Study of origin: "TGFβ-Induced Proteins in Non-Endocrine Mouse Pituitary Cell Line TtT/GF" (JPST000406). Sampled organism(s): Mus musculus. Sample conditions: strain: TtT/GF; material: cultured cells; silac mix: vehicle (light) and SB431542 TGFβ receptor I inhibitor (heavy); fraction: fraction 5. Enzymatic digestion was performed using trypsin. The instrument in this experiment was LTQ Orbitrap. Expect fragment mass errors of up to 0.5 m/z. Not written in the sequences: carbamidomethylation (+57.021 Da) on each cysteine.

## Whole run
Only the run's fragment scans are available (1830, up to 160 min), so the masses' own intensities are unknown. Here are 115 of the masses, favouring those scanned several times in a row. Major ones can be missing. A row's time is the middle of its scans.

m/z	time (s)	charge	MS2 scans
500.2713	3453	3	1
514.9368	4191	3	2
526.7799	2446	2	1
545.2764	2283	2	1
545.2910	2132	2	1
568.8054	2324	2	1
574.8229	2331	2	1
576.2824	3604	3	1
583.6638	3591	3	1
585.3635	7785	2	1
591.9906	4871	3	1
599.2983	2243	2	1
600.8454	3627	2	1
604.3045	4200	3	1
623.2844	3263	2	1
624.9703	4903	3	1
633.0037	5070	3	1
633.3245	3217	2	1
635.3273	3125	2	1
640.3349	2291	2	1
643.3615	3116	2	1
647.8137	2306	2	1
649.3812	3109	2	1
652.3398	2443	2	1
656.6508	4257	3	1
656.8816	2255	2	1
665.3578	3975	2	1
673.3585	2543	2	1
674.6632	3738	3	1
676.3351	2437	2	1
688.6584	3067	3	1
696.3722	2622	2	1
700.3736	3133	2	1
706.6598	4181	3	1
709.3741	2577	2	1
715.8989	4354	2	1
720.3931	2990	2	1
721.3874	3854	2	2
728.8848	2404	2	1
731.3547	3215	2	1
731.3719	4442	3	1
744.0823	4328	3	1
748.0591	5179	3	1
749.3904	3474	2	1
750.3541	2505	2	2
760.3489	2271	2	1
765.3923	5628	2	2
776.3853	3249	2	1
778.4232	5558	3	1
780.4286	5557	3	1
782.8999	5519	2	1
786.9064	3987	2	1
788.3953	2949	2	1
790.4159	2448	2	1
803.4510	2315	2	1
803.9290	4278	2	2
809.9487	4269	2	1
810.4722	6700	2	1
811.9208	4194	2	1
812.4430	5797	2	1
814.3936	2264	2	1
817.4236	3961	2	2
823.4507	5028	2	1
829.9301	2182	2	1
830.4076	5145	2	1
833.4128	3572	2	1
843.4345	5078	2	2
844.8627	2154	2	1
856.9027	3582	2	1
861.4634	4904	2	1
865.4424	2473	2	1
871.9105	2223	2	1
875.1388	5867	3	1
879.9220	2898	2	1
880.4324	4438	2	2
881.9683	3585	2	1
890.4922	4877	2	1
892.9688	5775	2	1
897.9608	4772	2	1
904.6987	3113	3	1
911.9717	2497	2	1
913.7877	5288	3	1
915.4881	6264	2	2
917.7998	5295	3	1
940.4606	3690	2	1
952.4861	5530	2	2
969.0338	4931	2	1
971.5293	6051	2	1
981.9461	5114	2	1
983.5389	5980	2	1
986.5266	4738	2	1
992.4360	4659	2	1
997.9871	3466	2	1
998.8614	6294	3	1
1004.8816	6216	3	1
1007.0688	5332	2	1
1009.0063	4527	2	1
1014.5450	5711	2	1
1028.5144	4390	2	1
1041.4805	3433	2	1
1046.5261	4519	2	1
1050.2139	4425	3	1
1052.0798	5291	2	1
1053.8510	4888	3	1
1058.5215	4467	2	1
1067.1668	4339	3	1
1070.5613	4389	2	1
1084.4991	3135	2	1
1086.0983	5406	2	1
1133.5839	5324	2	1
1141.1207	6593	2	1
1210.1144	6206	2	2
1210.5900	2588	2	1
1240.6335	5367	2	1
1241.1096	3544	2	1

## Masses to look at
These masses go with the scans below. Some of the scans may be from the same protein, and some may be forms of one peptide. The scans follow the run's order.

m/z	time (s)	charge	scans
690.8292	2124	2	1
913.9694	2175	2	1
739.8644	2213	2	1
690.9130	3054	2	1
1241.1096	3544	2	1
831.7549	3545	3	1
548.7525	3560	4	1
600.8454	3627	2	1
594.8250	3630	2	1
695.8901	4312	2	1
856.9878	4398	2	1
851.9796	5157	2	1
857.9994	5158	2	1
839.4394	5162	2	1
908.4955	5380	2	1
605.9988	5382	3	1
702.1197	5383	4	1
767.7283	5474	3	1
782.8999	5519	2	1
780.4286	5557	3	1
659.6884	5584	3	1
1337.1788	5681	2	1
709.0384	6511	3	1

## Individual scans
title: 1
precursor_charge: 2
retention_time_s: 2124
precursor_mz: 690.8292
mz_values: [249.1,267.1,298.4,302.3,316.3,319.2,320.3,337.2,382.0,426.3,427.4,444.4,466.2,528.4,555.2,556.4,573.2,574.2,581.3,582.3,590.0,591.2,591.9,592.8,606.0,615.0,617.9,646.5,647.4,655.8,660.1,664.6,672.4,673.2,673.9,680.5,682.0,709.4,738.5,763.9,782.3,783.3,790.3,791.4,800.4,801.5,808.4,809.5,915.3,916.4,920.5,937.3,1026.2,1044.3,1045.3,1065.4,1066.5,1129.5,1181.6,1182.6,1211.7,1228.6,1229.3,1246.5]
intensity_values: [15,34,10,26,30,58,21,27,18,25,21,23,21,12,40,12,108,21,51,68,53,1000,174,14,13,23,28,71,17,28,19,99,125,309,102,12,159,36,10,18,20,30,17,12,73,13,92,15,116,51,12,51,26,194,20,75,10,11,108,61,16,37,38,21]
Explained peaks:
* 316.3 = y2 +YK[+6.0201]
* 444.4 = y3 +Q
* 573.2 = y4 +E
* 672.4 = y5 +V
* 800.4 = y6 +Q
* 915.3 = y7 +D
* 1044.3 = y8 +E
* 1181.6 = y9 +H
* 591.2 = y9^2+
* 337.2 = b3 +AQH
* 466.2 = b4 +E
* 581.3 = b5 +D
* 709.4 = b6 +Q
* 808.4 = b7 +V
* 937.3 = b8 +E
* 1065.4 = b9 +Q
* 1228.6 = b10 +Y
* 426.3 = y3-H2O
* 555.2 = y4-H2O
* 782.3 = y6-H2O
* 783.3 = y6-NH3
* 319.2 = b3-H2O
* 682.0 = precursor-H2O^2+
* 574.2 = y4 iso1
* 801.5 = y6 iso1
* 809.5 = b7 iso1
* 916.4 = y7 iso1
* 1045.3 = y8 iso1
* 1066.5 = b9 iso1
* 1182.6 = y9 iso1
Possible peptides:
* AQHEDQVEQYK[+6.0201], very strong
From: Prelamin-A/C (Lmna, P48678)

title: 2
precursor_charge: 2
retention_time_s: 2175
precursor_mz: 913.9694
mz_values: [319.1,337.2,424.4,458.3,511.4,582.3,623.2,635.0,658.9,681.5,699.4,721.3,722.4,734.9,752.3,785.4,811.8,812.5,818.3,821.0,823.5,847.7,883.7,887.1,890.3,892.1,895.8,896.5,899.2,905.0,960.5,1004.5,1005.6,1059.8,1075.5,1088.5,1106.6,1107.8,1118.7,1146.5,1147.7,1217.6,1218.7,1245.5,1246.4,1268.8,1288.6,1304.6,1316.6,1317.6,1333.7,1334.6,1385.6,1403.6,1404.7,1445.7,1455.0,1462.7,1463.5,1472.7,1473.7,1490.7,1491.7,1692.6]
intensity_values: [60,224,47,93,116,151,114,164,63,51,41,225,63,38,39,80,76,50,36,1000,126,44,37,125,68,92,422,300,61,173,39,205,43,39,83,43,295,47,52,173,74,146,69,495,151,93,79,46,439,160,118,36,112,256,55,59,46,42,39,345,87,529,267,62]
Explained peaks:
* 337.2 = y3 +PSK[+6.0201]
* 424.4 = y4 +S
* 511.4 = y5 +S
* 582.3 = y6 +A
* 681.5 = y7 +V
* 752.3 = y8 +A
* 823.5 = y9 +A
* 1106.6 = y12 +PGE
* 1268.8 = y13 +R[+6.0201]
* 635.0 = y13^2+
* 699.4 = y14^2+ +E
* 734.9 = y15^2+ +A
* 821.0 = y17^2+ +AT
* 721.3 = b7
* 818.3 = b8 +P
* 1004.5 = b10 +GE
* 1075.5 = b11 +A
* 1146.5 = b12 +A
* 1245.5 = b13 +V
* 623.2 = b13^2+
* 1316.6 = b14 +A
* 658.9 = b14^2+
* 1403.6 = b15 +S
* 1490.7 = b16 +S
* 319.1 = y3-H2O
* 1088.5 = y12-H2O
* 1385.6 = b15-H2O
* 1472.7 = b16-H2O
* 1217.6 = a13
* 1288.6 = a14
* 1462.7 = a16
* 785.4 = y16^2+ or b17-H2O^2+
* 905.0 = precursor-H2O^2+
* 722.4 = b7 iso1
* 1005.6 = b10 iso1
* 1107.8 = y12 iso1
* 1147.7 = b12 iso1
* 1246.4 = b13 iso1
* 1317.6 = b14 iso1
* 1404.7 = b15 iso1
* 1491.7 = b16 iso1
Possible peptides:
* GEATAER[+6.0201]PGEAAVASSPSK[+6.0201], very strong
From: Myristoylated alanine-rich C-kinase substrate (Marcks, P26645)

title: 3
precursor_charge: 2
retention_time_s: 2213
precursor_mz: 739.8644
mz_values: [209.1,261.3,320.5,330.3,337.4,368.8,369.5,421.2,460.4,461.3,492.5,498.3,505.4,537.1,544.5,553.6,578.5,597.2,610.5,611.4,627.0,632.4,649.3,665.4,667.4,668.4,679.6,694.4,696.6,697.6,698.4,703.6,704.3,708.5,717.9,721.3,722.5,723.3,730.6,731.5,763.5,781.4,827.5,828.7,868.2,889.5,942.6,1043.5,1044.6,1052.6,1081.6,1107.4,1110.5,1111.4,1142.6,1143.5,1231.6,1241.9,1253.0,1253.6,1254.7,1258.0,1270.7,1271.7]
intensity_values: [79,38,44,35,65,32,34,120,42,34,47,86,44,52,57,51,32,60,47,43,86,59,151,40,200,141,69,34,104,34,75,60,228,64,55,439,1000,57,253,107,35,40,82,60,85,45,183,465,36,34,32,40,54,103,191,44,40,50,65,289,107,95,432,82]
Explained peaks:
* 498.3 = y4
* 611.4 = y5 +L
* 698.4 = y6 +S
* 827.5 = y7 +E
* 942.6 = y8 +D
* 1043.5 = y9 +T
* 1142.6 = y10 +V
* 1270.7 = y11 +Q
* 704.3 = y12^2+ +H
* 209.1 = b2 +AH
* 781.4 = b7
* 1110.5 = b10 +SLE
* 1253.6 = y11-NH3
* 627.0 = y11-H2O^2+
* 763.5 = b7-H2O
* 1044.6 = y9 iso1
* 1143.5 = y10 iso1
* 1254.7 = y11-NH3 iso1
* 1271.7 = y11 iso1
Possible peptides:
* AHQVTDESLESTR[+6.0201], very strong
From: Synaptosomal-associated protein 23 (Snap23, O09044)

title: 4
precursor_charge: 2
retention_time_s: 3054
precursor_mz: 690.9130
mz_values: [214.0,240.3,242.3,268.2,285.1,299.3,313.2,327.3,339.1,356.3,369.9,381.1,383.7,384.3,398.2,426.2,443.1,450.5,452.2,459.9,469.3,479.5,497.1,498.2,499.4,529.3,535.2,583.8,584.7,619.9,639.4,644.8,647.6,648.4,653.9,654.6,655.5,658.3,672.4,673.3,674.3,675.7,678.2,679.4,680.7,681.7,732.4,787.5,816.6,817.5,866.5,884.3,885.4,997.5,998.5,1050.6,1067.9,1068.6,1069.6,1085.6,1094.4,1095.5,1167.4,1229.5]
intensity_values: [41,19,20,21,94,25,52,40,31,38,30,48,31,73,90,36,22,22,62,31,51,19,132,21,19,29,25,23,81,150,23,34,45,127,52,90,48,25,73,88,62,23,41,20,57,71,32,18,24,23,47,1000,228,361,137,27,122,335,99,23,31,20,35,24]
Explained peaks:
* 529.3 = y4
* 658.3 = y5 +E
* 884.3 = y7 +PE
* 997.5 = y8 +L
* 1068.6 = y9 +A
* 584.7 = y10^2+ +V
* 619.9 = y11^2+ +A
* 214.0 = b3 +AAA
* 313.2 = b4 +V
* 384.3 = b5 +A
* 497.1 = b6 +L
* 1094.4 = b11
* 866.5 = y7-H2O
* 1050.6 = y9-H2O
* 285.1 = a4
* 469.3 = a6
* 498.2 = b6 iso1
* 885.4 = y7 iso1
* 998.5 = y8 iso1
* 1069.6 = y9 iso1
* 1095.5 = b11 iso1
Possible peptides:
* AAAVALPEEELK[+6.0201]K[+6.0201], very strong
From: Rab3 GTPase-activating protein catalytic subunit (Rab3gap1, Q80UJ7)

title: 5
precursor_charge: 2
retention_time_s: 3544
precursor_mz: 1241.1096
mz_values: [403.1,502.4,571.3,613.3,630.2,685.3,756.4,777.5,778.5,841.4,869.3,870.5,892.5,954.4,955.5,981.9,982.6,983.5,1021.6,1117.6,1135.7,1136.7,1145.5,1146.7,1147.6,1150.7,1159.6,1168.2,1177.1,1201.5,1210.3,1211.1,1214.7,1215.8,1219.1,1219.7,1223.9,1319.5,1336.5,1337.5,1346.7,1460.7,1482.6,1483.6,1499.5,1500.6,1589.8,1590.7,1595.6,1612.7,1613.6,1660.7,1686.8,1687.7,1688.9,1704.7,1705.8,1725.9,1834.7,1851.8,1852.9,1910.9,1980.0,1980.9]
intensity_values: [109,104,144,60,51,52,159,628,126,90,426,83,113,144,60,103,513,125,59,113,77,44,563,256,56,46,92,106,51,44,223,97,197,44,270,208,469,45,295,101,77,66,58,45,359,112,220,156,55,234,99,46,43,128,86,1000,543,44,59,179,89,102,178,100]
Explained peaks:
* 403.1 = y4
* 502.4 = y5 +V
* 630.2 = y6 +Q
* 777.5 = y7 +F
* 892.5 = y8 +D
* 1021.6 = y9 +E
* 1135.7 = y10 +N
* 1336.5 = y12 +SN
* 1499.5 = y13 +Y
* 1612.7 = y14 +I
* 1725.9 = y15 +I
* 1910.9 = y17 +NA
* 571.3 = b5
* 685.3 = b6 +N
* 756.4 = b7 +A
* 869.3 = b8 +I
* 982.6 = b9 +I
* 1145.5 = b10 +Y
* 1346.7 = b12 +SN
* 1460.7 = b13 +N
* 1589.8 = b14 +E
* 1704.7 = b15 +D
* 1851.8 = b16 +F
* 1980.0 = b17 +Q
* 1168.2 = b21^2+
* 613.3 = y6-NH3
* 1319.5 = y12-NH3
* 1482.6 = y13-NH3
* 1595.6 = y14-NH3
* 1214.7 = b11-H2O
* 1686.8 = b15-H2O
* 1687.7 = b15-NH3
* 1834.7 = b16-NH3
* 841.4 = a8
* 954.4 = a9
* 1117.6 = a10
* 778.5 = y7 iso1
* 870.5 = b8 iso1
* 983.5 = b9 iso1
* 1136.7 = y10 iso1
* 1215.8 = b11-H2O iso1
* 1337.5 = y12 iso1
* 1483.6 = y13-NH3 iso1
* 1500.6 = y13 iso1
* 1590.7 = b14 iso1
* 1613.6 = y14 iso1
* 1688.9 = b15-NH3 iso1
* 1705.8 = b15 iso1
* 1852.9 = b16 iso1
* 1980.9 = b17 iso1
Possible peptides:
* TSRPENAIIYSNNEDFQVGQAK, very strong
From: Transketolase (Tkt, P40142)

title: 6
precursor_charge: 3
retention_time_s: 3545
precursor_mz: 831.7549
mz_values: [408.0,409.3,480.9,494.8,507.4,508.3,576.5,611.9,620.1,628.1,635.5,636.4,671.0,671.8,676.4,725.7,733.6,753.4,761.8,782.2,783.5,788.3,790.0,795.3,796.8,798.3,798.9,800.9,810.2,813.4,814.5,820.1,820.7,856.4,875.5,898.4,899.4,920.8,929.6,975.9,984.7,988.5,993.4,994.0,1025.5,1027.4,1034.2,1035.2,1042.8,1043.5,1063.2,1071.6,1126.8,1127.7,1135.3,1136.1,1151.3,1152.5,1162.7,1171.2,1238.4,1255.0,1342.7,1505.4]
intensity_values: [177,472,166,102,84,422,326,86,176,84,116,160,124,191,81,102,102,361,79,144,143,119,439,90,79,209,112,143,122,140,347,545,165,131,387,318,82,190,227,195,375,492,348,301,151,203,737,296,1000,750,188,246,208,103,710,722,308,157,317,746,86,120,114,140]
Explained peaks:
* 409.3 = y4
* 508.3 = y5 +V
* 636.4 = y6 +Q
* 783.5 = y7 +F
* 898.4 = y8 +D
* 1027.4 = y9 +E
* 628.1 = y11^2+ +NN
* 1342.7 = y12 +S
* 671.8 = y12^2+
* 753.4 = y13^2+ +Y
* 810.2 = y14^2+ +I
* 875.5 = b8
* 988.5 = b9 +I
* 494.8 = b9^2+
* 576.5 = b10^2+ +Y
* 856.4 = b15^2+
* 929.6 = b16^2+ +F
* 993.4 = b17^2+ +Q
* 1042.8 = b18^2+ +V
* 1071.6 = b19^2+ +G
* 1135.3 = b20^2+ +Q
* 1171.2 = b21^2+ +A
* 800.9 = y14-H2O^2+
* 1034.2 = b18-H2O^2+
* 1126.8 = b20-H2O^2+
* 798.3 = b14^2+ or y21^3+
* 899.4 = y8 iso1
Possible peptides:
* TSR[+6.0201]PENAIIYSNNEDFQVGQAK[+6.0201], very strong
From: Transketolase (Tkt, P40142)

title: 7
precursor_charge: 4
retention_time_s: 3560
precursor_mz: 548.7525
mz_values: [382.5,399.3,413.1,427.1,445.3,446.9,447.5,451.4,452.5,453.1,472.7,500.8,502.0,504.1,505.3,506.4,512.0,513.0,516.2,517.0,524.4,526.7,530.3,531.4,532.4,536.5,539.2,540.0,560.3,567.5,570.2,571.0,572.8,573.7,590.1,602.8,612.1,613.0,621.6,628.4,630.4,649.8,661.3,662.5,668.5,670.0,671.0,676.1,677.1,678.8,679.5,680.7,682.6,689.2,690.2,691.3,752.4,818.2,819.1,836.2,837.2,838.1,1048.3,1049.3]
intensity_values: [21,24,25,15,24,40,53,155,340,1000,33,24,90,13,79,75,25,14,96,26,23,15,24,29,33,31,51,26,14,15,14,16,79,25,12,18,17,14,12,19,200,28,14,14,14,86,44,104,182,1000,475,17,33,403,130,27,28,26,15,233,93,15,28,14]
Explained peaks:
* 472.7 = y8^2+
* 516.2 = y9^2+ +S
* 630.4 = y11^2+ +DL
* 678.8 = y12^2+ +P
* 453.1 = y12^3+
* 752.4 = y13^2+ +F
* 502.0 = y13^3+
* 445.3 = b4
* 689.2 = b6 +DE
* 836.2 = b7 +F
* 670.0 = y12-H2O^2+
* 690.2 = b6 iso1
* 837.2 = b7 iso1
Possible peptides:
* FPAEDEFPDLSSHNNHMAK[+6.0201], very strong
From: Creatine kinase B-type (Ckb, Q04447)

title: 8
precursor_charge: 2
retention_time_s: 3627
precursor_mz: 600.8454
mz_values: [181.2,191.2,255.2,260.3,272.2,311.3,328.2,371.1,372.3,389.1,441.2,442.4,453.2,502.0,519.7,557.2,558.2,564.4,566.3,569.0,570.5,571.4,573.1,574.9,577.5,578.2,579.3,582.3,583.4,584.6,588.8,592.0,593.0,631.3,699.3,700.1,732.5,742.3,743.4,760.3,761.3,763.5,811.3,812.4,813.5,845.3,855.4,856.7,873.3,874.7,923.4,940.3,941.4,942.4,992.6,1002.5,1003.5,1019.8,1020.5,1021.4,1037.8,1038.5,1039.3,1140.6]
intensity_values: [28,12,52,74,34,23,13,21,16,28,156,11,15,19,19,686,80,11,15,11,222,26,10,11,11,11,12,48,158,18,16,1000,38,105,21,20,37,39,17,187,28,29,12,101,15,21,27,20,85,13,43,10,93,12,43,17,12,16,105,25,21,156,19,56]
Explained peaks:
* 181.2 = y1 +R[+6.0201]
* 441.2 = y3 +IF
* 570.5 = y4 +E
* 699.3 = y5 +E
* 812.4 = y6 +L
* 941.4 = y7 +E
* 1038.5 = y8 +P
* 260.3 = b2 +R[+6.0201]P
* 389.1 = b3 +E
* 631.3 = b5 +LE
* 760.3 = b6 +E
* 873.3 = b7 +I
* 1020.5 = b8 +F
* 923.4 = y7-H2O
* 371.1 = b3-H2O
* 742.3 = b6-H2O
* 855.4 = b7-H2O
* 732.5 = a6
* 992.6 = a8
* 592.0 = precursor-H2O^2+
* 442.4 = y3 iso1
* 571.4 = y4 iso1
* 761.3 = b6 iso1
* 813.5 = y6 iso1
* 942.4 = y7 iso1
* 1039.3 = y8 iso1
Possible peptides:
* R[+6.0201]PELEEIFR[+6.0201], very strong
From: 1-phosphatidylinositol 4,5-bisphosphate phosphodiesterase delta-3 (Plcd3, Q8K2J0)

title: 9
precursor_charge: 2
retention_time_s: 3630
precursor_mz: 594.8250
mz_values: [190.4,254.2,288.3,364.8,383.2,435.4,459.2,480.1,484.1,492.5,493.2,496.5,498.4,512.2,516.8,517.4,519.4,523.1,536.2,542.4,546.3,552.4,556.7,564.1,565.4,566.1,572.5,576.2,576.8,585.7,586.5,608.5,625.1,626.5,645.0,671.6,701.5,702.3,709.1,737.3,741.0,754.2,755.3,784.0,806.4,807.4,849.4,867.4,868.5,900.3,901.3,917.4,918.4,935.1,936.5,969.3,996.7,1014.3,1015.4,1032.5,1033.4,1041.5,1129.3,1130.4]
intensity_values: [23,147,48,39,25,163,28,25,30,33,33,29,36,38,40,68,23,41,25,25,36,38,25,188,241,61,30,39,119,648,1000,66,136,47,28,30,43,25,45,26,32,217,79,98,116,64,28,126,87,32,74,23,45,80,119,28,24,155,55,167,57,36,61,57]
Explained peaks:
* 435.4 = y3 +IFR
* 564.1 = y4 +E
* 806.4 = y6 +LE
* 935.1 = y7 +E
* 1032.5 = y8 +P
* 254.2 = b2 +RP
* 383.2 = b3 +E
* 625.1 = b5 +LE
* 754.2 = b6 +E
* 867.4 = b7 +I
* 1014.3 = b8 +F
* 546.3 = y4-H2O
* 917.4 = y7-H2O
* 918.4 = y7-NH3
* 737.3 = b6-NH3
* 849.4 = b7-H2O
* 585.7 = precursor-H2O^2+
* 586.5 = precursor-NH3^2+
* 755.3 = b6 iso1
* 807.4 = y6 iso1
* 868.5 = b7 iso1
* 1033.4 = y8 iso1
Possible peptides:
* RPELEEIFR, very strong
From: 1-phosphatidylinositol 4,5-bisphosphate phosphodiesterase delta-3 (Plcd3, Q8K2J0)

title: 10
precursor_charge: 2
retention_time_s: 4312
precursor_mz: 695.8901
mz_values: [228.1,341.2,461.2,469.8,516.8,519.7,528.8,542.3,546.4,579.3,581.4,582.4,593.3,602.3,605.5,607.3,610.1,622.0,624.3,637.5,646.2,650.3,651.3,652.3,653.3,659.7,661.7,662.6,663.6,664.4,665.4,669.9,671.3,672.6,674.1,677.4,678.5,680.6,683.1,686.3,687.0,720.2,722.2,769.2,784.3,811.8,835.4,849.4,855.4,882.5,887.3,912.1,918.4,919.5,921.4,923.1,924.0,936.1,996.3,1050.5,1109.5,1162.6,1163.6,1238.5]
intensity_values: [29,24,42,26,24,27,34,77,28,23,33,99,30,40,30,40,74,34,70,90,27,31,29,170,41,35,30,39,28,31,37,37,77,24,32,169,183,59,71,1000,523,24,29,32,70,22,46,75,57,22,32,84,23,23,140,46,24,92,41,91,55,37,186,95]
Explained peaks:
* 542.3 = y4
* 671.3 = y5 +E
* 784.3 = y6 +L
* 921.4 = y7 +H
* 461.2 = y7^2+
* 1050.5 = y8 +E
* 1163.6 = y9 +L
* 582.4 = y9^2+
* 228.1 = b2 +VQ
* 341.2 = b3 +L
* 607.3 = b5 +EH
* 849.4 = b7 +LE
* 1109.5 = b9 +FL
* 1238.5 = b10 +E
* 637.5 = y10-H2O^2+
* 687.0 = precursor-H2O^2+
Possible peptides:
* VQLEHLEFLEK[+6.0201], very strong
From: 1-phosphatidylinositol 4,5-bisphosphate phosphodiesterase (Plcb4, Q91UZ1)

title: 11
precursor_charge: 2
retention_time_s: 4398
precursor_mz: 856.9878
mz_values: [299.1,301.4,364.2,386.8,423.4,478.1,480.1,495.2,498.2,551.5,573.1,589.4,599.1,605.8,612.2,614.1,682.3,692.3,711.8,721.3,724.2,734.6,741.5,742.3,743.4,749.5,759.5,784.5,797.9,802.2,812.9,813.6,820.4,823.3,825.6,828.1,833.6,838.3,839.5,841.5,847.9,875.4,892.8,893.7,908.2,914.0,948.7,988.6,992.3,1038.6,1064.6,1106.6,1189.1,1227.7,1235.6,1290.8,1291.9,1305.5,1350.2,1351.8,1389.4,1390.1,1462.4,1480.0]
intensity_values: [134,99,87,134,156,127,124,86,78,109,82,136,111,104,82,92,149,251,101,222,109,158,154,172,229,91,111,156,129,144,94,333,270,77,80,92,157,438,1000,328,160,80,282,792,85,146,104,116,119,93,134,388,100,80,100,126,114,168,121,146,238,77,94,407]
Explained peaks:
* 423.4 = y4
* 893.7 = y8
* 1106.6 = y10 +NV
* 1235.6 = y11 +E
* 1480.0 = y13 +ED
* 478.1 = b4
* 721.3 = b6 +EN
* 820.4 = b7 +V
* 1064.6 = b9 +PF
* 1290.8 = b11 +LL
* 1390.1 = b12 +V
* 589.4 = b10^2+ or b5-H2O
* 847.9 = precursor-H2O^2+
* 1291.9 = b11 iso1
Possible peptides:
* VK[+6.0201]EDENVPFLLVGNK[+6.0201], very strong
From: Ras-related protein Ral-A (Rala, P63321)

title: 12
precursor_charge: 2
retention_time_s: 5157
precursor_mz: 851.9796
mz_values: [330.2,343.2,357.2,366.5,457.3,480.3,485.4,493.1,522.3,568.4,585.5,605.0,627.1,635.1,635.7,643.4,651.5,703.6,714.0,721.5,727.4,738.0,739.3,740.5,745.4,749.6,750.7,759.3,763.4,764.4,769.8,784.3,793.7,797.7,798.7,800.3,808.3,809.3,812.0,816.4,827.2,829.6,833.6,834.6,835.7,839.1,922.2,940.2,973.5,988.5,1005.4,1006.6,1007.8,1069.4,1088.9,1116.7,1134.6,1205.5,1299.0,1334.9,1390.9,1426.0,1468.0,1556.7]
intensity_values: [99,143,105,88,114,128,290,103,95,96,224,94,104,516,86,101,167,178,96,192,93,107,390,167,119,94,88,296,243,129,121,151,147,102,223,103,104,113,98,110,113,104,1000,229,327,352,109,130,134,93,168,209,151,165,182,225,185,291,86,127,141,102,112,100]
Explained peaks:
* 635.1 = y5
* 763.4 = y6 +K
* 1005.4 = y8 +EL
* 1134.6 = y9 +E
* 1205.5 = y10 +A
* 739.3 = y13^2+ +AAE
* 827.2 = b8
* 940.2 = b9 +L
* 1556.7 = b14
* 745.4 = y6-H2O
* 988.5 = y8-NH3
* 809.3 = b8-H2O
* 764.4 = y6 iso1
Possible peptides:
* LLAAEAEELKPLFMK, very strong
From: Sterol O-acyltransferase 1 (Soat1, Q61263)

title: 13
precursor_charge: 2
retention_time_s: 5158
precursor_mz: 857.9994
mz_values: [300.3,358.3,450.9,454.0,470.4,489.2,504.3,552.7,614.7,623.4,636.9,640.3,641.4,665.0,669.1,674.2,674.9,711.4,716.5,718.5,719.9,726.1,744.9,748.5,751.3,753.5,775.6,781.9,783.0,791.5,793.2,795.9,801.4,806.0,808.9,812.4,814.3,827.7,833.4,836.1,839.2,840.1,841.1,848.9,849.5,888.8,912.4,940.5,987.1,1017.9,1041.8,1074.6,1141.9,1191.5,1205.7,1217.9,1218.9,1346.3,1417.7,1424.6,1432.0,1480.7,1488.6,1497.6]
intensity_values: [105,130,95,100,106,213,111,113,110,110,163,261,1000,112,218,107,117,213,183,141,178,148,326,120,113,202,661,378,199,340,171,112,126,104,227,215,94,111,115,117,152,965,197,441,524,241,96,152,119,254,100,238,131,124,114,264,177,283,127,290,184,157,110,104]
Relative to scan 12, this peptide measures about 12.04 Da heavier. Shared peaks include that scan's b9. Moved by the same mass, divided by the ion's charge: that scan's y6 to 775.6, y8 to 1017.9, y10 to 1217.9, y13^2+ to 744.9.
Explained peaks:
* 641.4 = y5
* 775.6 = y6 +K[+6.0201]
* 888.8 = y7 +L
* 1017.9 = y8 +E
* 1217.9 = y10 +AE
* 674.2 = y11^2+ +E
* 1417.7 = y12 +A
* 744.9 = y13^2+ +A
* 827.7 = b8
* 940.5 = b9 +L
* 1074.6 = b10 +K[+6.0201]
* 1432.0 = b13 +PLF
* 781.9 = b14^2+ +M
* 623.4 = y5-H2O
* 470.4 = a5
* 848.9 = precursor-H2O^2+
* 1218.9 = y10 iso1
Possible peptides:
* LLAAEAEELK[+6.0201]PLFMK[+6.0201], very strong
From: Sterol O-acyltransferase 1 (Soat1, Q61263)

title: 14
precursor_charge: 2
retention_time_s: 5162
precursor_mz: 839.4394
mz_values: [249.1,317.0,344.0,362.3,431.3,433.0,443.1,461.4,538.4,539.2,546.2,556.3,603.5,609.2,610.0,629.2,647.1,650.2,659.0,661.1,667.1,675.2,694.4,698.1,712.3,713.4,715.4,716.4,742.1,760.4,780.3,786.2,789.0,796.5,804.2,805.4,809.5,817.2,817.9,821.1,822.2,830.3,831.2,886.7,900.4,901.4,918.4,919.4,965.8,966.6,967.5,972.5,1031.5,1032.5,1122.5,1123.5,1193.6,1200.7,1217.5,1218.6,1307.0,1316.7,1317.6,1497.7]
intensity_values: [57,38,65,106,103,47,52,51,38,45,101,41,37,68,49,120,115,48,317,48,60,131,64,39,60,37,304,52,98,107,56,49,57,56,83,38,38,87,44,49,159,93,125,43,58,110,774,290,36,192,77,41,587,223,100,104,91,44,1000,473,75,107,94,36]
Explained peaks:
* 431.3 = y3 +HLR[+6.0201]
* 546.2 = y4 +D
* 675.2 = y5 +E
* 804.2 = y6 +E
* 918.4 = y7 +N
* 1031.5 = y8 +I
* 1217.5 = y9 +W
* 609.2 = y9^2+
* 1316.7 = y10 +V
* 659.0 = y10^2+
* 715.4 = y11^2+ +L
* 789.0 = y12^2+ +F
* 249.1 = b2 +TF
* 362.3 = b3 +L
* 647.1 = b5 +VW
* 760.4 = b6 +I
* 1497.7 = b12
* 900.4 = y7-H2O
* 901.4 = y7-NH3
* 344.0 = b3-H2O
* 629.2 = b5-H2O
* 830.3 = precursor-H2O^2+
* 831.2 = precursor-NH3^2+
* 805.4 = y6 iso1
* 919.4 = y7 iso1
* 1032.5 = y8 iso1
* 1218.6 = y9 iso1
* 1317.6 = y10 iso1
Possible peptides:
* TFLVWINEEDHLR[+6.0201], very strong
From: Creatine kinase B-type (Ckb, Q04447)

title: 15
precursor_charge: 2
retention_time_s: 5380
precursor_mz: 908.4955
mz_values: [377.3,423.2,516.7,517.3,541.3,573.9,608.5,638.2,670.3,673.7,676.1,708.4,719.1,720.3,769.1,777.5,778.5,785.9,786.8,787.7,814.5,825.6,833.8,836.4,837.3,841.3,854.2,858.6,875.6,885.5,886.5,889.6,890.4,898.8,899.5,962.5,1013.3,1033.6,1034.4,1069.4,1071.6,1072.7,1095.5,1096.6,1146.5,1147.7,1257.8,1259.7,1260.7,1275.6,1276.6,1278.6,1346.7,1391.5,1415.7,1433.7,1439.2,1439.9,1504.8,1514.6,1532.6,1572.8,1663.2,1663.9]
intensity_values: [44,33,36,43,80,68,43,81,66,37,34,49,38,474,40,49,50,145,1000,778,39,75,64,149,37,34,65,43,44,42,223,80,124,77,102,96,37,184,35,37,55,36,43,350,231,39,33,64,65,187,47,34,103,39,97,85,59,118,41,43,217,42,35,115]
Explained peaks:
* 541.3 = y5
* 670.3 = y6 +E
* 1096.6 = y10
* 1439.9 = y13 +PMD
* 377.3 = b3 +TIR[+6.0201]
* 720.3 = b6 +PMD
* 962.5 = b8 +IE
* 1033.6 = b9 +A
* 1146.5 = b10 +I
* 1275.6 = b11 +E
* 638.2 = b11^2+
* 1346.7 = b12 +A
* 1433.7 = b13 +S
* 1663.9 = b15 +VM
* 836.4 = y8-H2O
* 1257.8 = b11-H2O
* 1415.7 = b13-H2O
* 1504.8 = a14
* 899.5 = precursor-H2O^2+
* 1034.4 = b9 iso1
* 1147.7 = b10 iso1
* 1276.6 = b11 iso1
Possible peptides:
* TIR[+6.0201]PMDIEAIEASVMK[+6.0201], very strong
From: Pyruvate dehydrogenase E1 component subunit beta, mitochondrial (Pdhb, Q9D051)

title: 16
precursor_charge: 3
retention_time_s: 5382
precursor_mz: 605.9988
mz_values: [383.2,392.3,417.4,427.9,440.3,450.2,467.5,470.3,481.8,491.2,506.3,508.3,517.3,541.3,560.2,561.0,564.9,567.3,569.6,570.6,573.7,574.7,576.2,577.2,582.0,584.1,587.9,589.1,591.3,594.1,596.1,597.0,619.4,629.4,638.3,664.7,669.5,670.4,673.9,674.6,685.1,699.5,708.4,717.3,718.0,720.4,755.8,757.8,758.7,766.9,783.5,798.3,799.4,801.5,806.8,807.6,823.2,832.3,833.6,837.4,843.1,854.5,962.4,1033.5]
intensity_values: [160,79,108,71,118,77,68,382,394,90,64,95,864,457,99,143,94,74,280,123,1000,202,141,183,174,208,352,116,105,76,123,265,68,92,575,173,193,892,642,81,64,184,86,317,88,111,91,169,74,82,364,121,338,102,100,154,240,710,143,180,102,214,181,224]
The same neutral mass as scan 15, at another charge and at about the same time. The peaks in common include scan 15's b9, b11^2+, y5 and y6.
Explained peaks:
* 383.2 = y3 +VMK[+6.0201]
* 470.3 = y4 +S
* 541.3 = y5 +A
* 670.4 = y6 +E
* 783.5 = y7 +I
* 392.3 = y7^2+
* 854.5 = y8 +A
* 427.9 = y8^2+
* 801.5 = y14^2+
* 417.4 = b7^2+
* 481.8 = b8^2+ +E
* 1033.5 = b9 +A
* 517.3 = b9^2+
* 573.7 = b10^2+ +I
* 638.3 = b11^2+ +E
* 673.9 = b12^2+ +A
* 717.3 = b13^2+ +S
* 766.9 = b14^2+ +V
* 832.3 = b15^2+ +M
* 837.4 = y8-NH3
* 508.3 = b9-H2O^2+
* 564.9 = b10-H2O^2+
* 720.4 = b6 or y13^2+
Possible peptides:
* TIR[+6.0201]PMDIEAIEASVMK[+6.0201], very strong
From: Pyruvate dehydrogenase E1 component subunit beta, mitochondrial (Pdhb, Q9D051)

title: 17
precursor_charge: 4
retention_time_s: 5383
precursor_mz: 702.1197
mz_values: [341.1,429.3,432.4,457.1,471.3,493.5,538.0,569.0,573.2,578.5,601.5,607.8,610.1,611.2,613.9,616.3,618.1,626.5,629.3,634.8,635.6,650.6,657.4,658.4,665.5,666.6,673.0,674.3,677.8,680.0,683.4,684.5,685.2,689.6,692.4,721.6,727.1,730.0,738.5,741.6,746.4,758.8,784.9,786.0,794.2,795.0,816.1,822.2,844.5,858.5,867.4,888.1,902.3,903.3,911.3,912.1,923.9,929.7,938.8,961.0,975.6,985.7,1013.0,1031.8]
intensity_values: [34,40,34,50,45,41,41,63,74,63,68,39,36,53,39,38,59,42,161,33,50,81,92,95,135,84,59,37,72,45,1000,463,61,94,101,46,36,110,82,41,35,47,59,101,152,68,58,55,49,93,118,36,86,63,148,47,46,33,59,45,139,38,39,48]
Explained peaks:
* 794.2 = y13^2+
* 867.4 = y14^2+ +F
* 911.3 = y15^2+ +S
* 975.6 = y16^2+ +E
* 738.5 = b13^2+
* 658.4 = y5-H2O
* 665.5 = b12-H2O^2+
* 786.0 = b14-H2O^2+
* 858.5 = y22^3+ or y14-H2O^2+
Possible peptides:
* K[+6.0201]VPDPALEESFQQLQQTLAEEQHK[+6.0201], strong
From: Periplakin (Ppl, Q9R269)

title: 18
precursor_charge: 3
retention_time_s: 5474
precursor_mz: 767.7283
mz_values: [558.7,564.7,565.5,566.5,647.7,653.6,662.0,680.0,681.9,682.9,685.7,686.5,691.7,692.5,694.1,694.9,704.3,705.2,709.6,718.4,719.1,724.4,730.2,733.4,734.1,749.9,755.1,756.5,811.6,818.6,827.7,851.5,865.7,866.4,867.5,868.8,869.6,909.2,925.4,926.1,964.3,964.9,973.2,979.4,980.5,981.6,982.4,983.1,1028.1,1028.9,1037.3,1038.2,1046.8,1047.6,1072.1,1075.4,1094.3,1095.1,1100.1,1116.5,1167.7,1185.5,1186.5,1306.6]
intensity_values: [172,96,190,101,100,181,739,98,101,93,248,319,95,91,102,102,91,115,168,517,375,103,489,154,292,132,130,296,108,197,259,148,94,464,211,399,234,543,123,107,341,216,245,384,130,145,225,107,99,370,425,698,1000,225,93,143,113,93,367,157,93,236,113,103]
Explained peaks:
* 565.5 = y5
* 866.4 = y7 +WD
* 979.4 = y8 +L
* 1116.5 = y9 +H
* 558.7 = y9^2+
* 827.7 = y14^2+
* 909.2 = y15^2+ +Y
* 1037.3 = y17^2+ +EQ
* 730.2 = y18^3+ +N
* 1185.5 = b10
* 662.0 = b11^2+ +H
* 718.4 = b12^2+ +L
* 811.6 = b13^2+ +W
* 868.8 = b14^2+ +D
* 925.4 = b15^2+ +L
* 1046.8 = b17^2+ +LE
* 973.2 = y16^2+ or b16-H2O^2+
* 867.5 = y7 iso1
* 980.5 = y8 iso1
* 1186.5 = b10 iso1
Possible peptides:
* LNEQYEHASIHLWDLLEGK[+6.0201], very strong
From: Caprin-1 (Caprin1, Q60865)

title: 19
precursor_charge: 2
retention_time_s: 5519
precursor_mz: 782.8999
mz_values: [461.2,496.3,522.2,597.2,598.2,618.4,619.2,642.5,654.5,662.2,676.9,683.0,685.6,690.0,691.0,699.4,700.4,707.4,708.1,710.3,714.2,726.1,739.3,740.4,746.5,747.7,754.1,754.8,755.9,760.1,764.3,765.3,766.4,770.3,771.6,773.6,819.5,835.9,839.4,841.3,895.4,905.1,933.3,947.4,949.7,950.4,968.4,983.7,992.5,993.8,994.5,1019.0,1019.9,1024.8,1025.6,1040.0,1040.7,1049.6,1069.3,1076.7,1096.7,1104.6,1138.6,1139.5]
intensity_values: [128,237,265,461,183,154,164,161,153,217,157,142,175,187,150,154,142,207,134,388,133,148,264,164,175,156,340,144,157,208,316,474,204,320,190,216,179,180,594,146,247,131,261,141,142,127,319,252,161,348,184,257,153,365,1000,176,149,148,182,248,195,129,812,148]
Explained peaks:
* 496.3 = y3 +WER[+6.0201]
* 597.2 = y4 +T
* 710.3 = y5 +I
* 839.4 = y6 +E
* 1025.6 = y7 +W
* 1138.6 = y8 +L
* 968.4 = b10
* 522.2 = b7-H2O
* 950.4 = b10-H2O
* 598.2 = y4 iso1
* 1139.5 = y8 iso1
Possible peptides:
* GGGPSALWEITWER[+6.0201], very strong
From: Golgi-specific brefeldin A-resistance guanine nucleotide exchange factor 1 (Gbf1, Q6DFZ1)

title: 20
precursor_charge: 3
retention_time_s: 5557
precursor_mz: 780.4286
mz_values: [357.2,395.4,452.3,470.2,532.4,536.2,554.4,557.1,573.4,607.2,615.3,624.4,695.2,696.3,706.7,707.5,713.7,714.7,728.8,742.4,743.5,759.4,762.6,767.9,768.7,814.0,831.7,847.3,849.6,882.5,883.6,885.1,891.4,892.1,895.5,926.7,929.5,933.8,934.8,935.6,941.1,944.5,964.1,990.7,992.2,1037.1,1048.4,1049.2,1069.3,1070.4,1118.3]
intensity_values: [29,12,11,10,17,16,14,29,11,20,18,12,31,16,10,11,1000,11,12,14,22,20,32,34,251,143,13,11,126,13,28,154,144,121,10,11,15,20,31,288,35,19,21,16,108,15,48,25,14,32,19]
Explained peaks:
* 759.4 = y6
* 814.0 = y15^2+
* 849.6 = y16^2+ +A
* 885.1 = y17^2+ +A
* 935.6 = y18^2+ +T
* 992.2 = y19^2+ +L
* 1048.4 = y20^2+ +L
* 357.2 = b3 +QDL
* 713.7 = b7
* 964.1 = b19-H2O^2+
* 714.7 = b7 iso1
Possible peptides:
* QDLLTAAPASEIAEGLNLHTIR[+6.0201], strong
From: ADP-ribosylation factor-like protein 3 (Arl3, Q9WUL7)

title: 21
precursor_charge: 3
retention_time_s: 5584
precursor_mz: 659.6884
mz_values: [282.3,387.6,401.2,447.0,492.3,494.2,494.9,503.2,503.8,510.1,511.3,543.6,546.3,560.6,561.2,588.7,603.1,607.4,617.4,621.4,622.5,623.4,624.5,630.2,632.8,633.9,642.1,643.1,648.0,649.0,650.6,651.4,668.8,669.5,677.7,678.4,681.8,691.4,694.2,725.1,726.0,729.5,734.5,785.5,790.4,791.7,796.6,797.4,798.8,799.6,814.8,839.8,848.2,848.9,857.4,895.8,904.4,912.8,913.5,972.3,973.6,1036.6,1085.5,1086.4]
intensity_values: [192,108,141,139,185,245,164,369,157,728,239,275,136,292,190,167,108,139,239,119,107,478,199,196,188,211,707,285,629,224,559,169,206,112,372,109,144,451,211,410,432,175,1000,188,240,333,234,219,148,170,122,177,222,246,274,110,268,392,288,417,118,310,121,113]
Explained peaks:
* 623.4 = y5
* 694.2 = y6 +A
* 857.4 = y7 +Y
* 972.3 = y8 +D
* 1085.5 = y9 +L
* 543.6 = y9^2+
* 648.0 = y11^2+ +PL
* 447.0 = b8^2+
* 503.2 = b9^2+ +L
* 642.1 = b11^2+ +DY
* 677.7 = b12^2+ +A
* 798.8 = b14^2+ +LE
* 912.8 = b16^2+ +VE
* 510.1 = y4 or b4
* 734.5 = y13^2+ or b13^2+
* 624.5 = y5 iso1
Possible peptides:
* QHFPATPLLDYALEVEK[+6.0201], very strong
From: ATP-citrate synthase (Acly, Q91V92)

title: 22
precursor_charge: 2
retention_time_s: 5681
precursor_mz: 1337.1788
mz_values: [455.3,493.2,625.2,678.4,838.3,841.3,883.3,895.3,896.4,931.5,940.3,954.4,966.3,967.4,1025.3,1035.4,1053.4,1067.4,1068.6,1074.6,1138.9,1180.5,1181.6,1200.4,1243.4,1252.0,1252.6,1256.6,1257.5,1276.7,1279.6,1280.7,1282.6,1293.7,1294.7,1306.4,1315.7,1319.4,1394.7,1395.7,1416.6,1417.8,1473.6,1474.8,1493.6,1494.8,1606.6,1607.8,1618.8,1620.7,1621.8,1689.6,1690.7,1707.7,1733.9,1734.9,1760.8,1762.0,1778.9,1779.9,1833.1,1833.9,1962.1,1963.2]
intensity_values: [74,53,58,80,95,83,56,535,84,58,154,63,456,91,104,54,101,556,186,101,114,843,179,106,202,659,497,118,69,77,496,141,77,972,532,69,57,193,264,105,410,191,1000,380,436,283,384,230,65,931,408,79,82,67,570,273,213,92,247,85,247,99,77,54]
Explained peaks:
* 493.2 = y4
* 678.4 = y6 +GQ
* 838.3 = y7 +C
* 895.3 = y8 +G
* 966.3 = y9 +A
* 1067.4 = y10 +T
* 1180.5 = y11 +L
* 1279.6 = y12 +V
* 1416.6 = y13 +H
* 1473.6 = y14 +G
* 1620.7 = y15 +F
* 1733.9 = y16 +I
* 1833.1 = y17 +V
* 1962.1 = y18 +E
* 1074.6 = y20^2+ +VS
* 1252.0 = y23^2+ +PEE
* 625.2 = b6
* 841.3 = b8 +SE
* 940.3 = b9 +V
* 1053.4 = b10 +I
* 1200.4 = b11 +F
* 1257.5 = b12 +G
* 1394.7 = b13 +H
* 1493.6 = b14 +V
* 1606.6 = b15 +L
* 1707.7 = b16 +T
* 1778.9 = b17 +A
* 1035.4 = b10-H2O
* 1760.8 = b17-H2O
* 1138.9 = y21^2+ or b22-H2O^2+
* 896.4 = y8 iso1
* 967.4 = y9 iso1
* 1068.6 = y10 iso1
* 1181.6 = y11 iso1
* 1280.7 = y12 iso1
* 1395.7 = b13 iso1
* 1474.8 = y14 iso1
* 1494.8 = b14 iso1
* 1607.8 = b15 iso1
* 1621.8 = y15 iso1
* 1734.9 = y16 iso1
* 1762.0 = b17-H2O iso1
* 1779.9 = b17 iso1
* 1833.9 = y17 iso1
* 1963.2 = y18 iso1
Possible peptides:
* VAPEEVSEVIFGHVLTAGCGQNPTR[+6.0201], very strong
From: Acetyl-CoA acetyltransferase, cytosolic (Acat2, Q8CAY6)

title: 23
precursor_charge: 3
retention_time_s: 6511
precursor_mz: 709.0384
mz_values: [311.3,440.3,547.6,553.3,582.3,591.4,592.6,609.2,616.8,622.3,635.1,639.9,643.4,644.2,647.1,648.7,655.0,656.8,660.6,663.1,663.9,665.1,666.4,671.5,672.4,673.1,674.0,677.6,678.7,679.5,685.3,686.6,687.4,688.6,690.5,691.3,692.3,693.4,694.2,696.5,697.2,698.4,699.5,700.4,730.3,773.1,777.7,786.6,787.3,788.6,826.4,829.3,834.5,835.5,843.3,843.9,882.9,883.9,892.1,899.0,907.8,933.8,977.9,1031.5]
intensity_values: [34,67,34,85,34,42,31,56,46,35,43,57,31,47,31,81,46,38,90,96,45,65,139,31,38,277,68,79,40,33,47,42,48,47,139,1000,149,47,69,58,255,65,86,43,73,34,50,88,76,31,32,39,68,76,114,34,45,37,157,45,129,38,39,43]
Explained peaks:
* 311.3 = y3 +SAK[+6.0201]
* 440.3 = y4 +E
* 553.3 = y5 +L
* 666.4 = y6 +L
* 1031.5 = y9 +SDY
* 892.1 = y16^2+
* 648.7 = b13^2+
* 843.3 = b16^2+ +YLL
* 907.8 = b17^2+ +E
* 660.6 = y18-H2O^3+
Possible peptides:
* AGTLIMALHDASDYLLESAK[+6.0201], very strong
From: Ceramide synthase 2 (Cers2, Q924Z4)

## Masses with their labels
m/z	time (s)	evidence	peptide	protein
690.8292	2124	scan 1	AQHEDQVEQYK[+6.0201]	Lmna
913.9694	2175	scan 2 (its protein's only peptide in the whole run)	GEATAER[+6.0201]PGEAAVASSPSK[+6.0201]	Marcks (rests on one peptide)
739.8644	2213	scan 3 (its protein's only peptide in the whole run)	AHQVTDESLESTR[+6.0201]	Snap23 (rests on one peptide)
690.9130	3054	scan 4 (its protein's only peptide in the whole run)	AAAVALPEEELK[+6.0201]K[+6.0201]	Rab3gap1 (rests on one peptide)
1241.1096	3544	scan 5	TSRPENAIIYSNNEDFQVGQAK	Tkt
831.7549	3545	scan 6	TSR[+6.0201]PENAIIYSNNEDFQVGQAK[+6.0201]	Tkt
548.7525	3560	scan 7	FPAEDEFPDLSSHNNHMAK[+6.0201]	Ckb
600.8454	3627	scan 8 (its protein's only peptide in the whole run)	R[+6.0201]PELEEIFR[+6.0201]	Plcd3 (rests on one peptide)
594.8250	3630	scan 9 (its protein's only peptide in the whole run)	RPELEEIFR	Plcd3 (rests on one peptide)
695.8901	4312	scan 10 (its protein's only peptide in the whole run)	VQLEHLEFLEK[+6.0201]	Plcb4 (rests on one peptide)
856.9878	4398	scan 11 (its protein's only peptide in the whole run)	VK[+6.0201]EDENVPFLLVGNK[+6.0201]	Rala (rests on one peptide)
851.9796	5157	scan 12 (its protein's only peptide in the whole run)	LLAAEAEELKPLFMK	Soat1 (rests on one peptide)
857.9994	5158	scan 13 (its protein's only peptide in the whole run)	LLAAEAEELK[+6.0201]PLFMK[+6.0201]	Soat1 (rests on one peptide)
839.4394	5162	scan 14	TFLVWINEEDHLR[+6.0201]	Ckb
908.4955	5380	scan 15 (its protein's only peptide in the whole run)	TIR[+6.0201]PMDIEAIEASVMK[+6.0201]	Pdhb (rests on one peptide)
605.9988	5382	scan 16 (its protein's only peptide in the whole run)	TIR[+6.0201]PMDIEAIEASVMK[+6.0201]	Pdhb (rests on one peptide)
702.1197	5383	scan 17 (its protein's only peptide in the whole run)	K[+6.0201]VPDPALEESFQQLQQTLAEEQHK[+6.0201]	Ppl (rests on one peptide)
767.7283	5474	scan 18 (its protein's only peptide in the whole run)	LNEQYEHASIHLWDLLEGK[+6.0201]	Caprin1 (rests on one peptide)
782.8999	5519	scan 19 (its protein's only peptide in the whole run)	GGGPSALWEITWER[+6.0201]	Gbf1 (rests on one peptide)
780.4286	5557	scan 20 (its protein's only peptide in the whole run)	QDLLTAAPASEIAEGLNLHTIR[+6.0201]	Arl3 (rests on one peptide)
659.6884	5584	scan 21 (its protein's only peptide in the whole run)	QHFPATPLLDYALEVEK[+6.0201]	Acly (rests on one peptide)
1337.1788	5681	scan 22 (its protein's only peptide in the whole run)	VAPEEVSEVIFGHVLTAGCGQNPTR[+6.0201]	Acat2 (rests on one peptide)
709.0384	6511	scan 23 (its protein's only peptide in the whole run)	AGTLIMALHDASDYLLESAK[+6.0201]	Cers2 (rests on one peptide)

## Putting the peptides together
- Scans 7 and 14: 2 peptides of Creatine kinase B-type (Ckb, Q04447). These scans cover residues 14-32 and 224-236 of its 381 residues.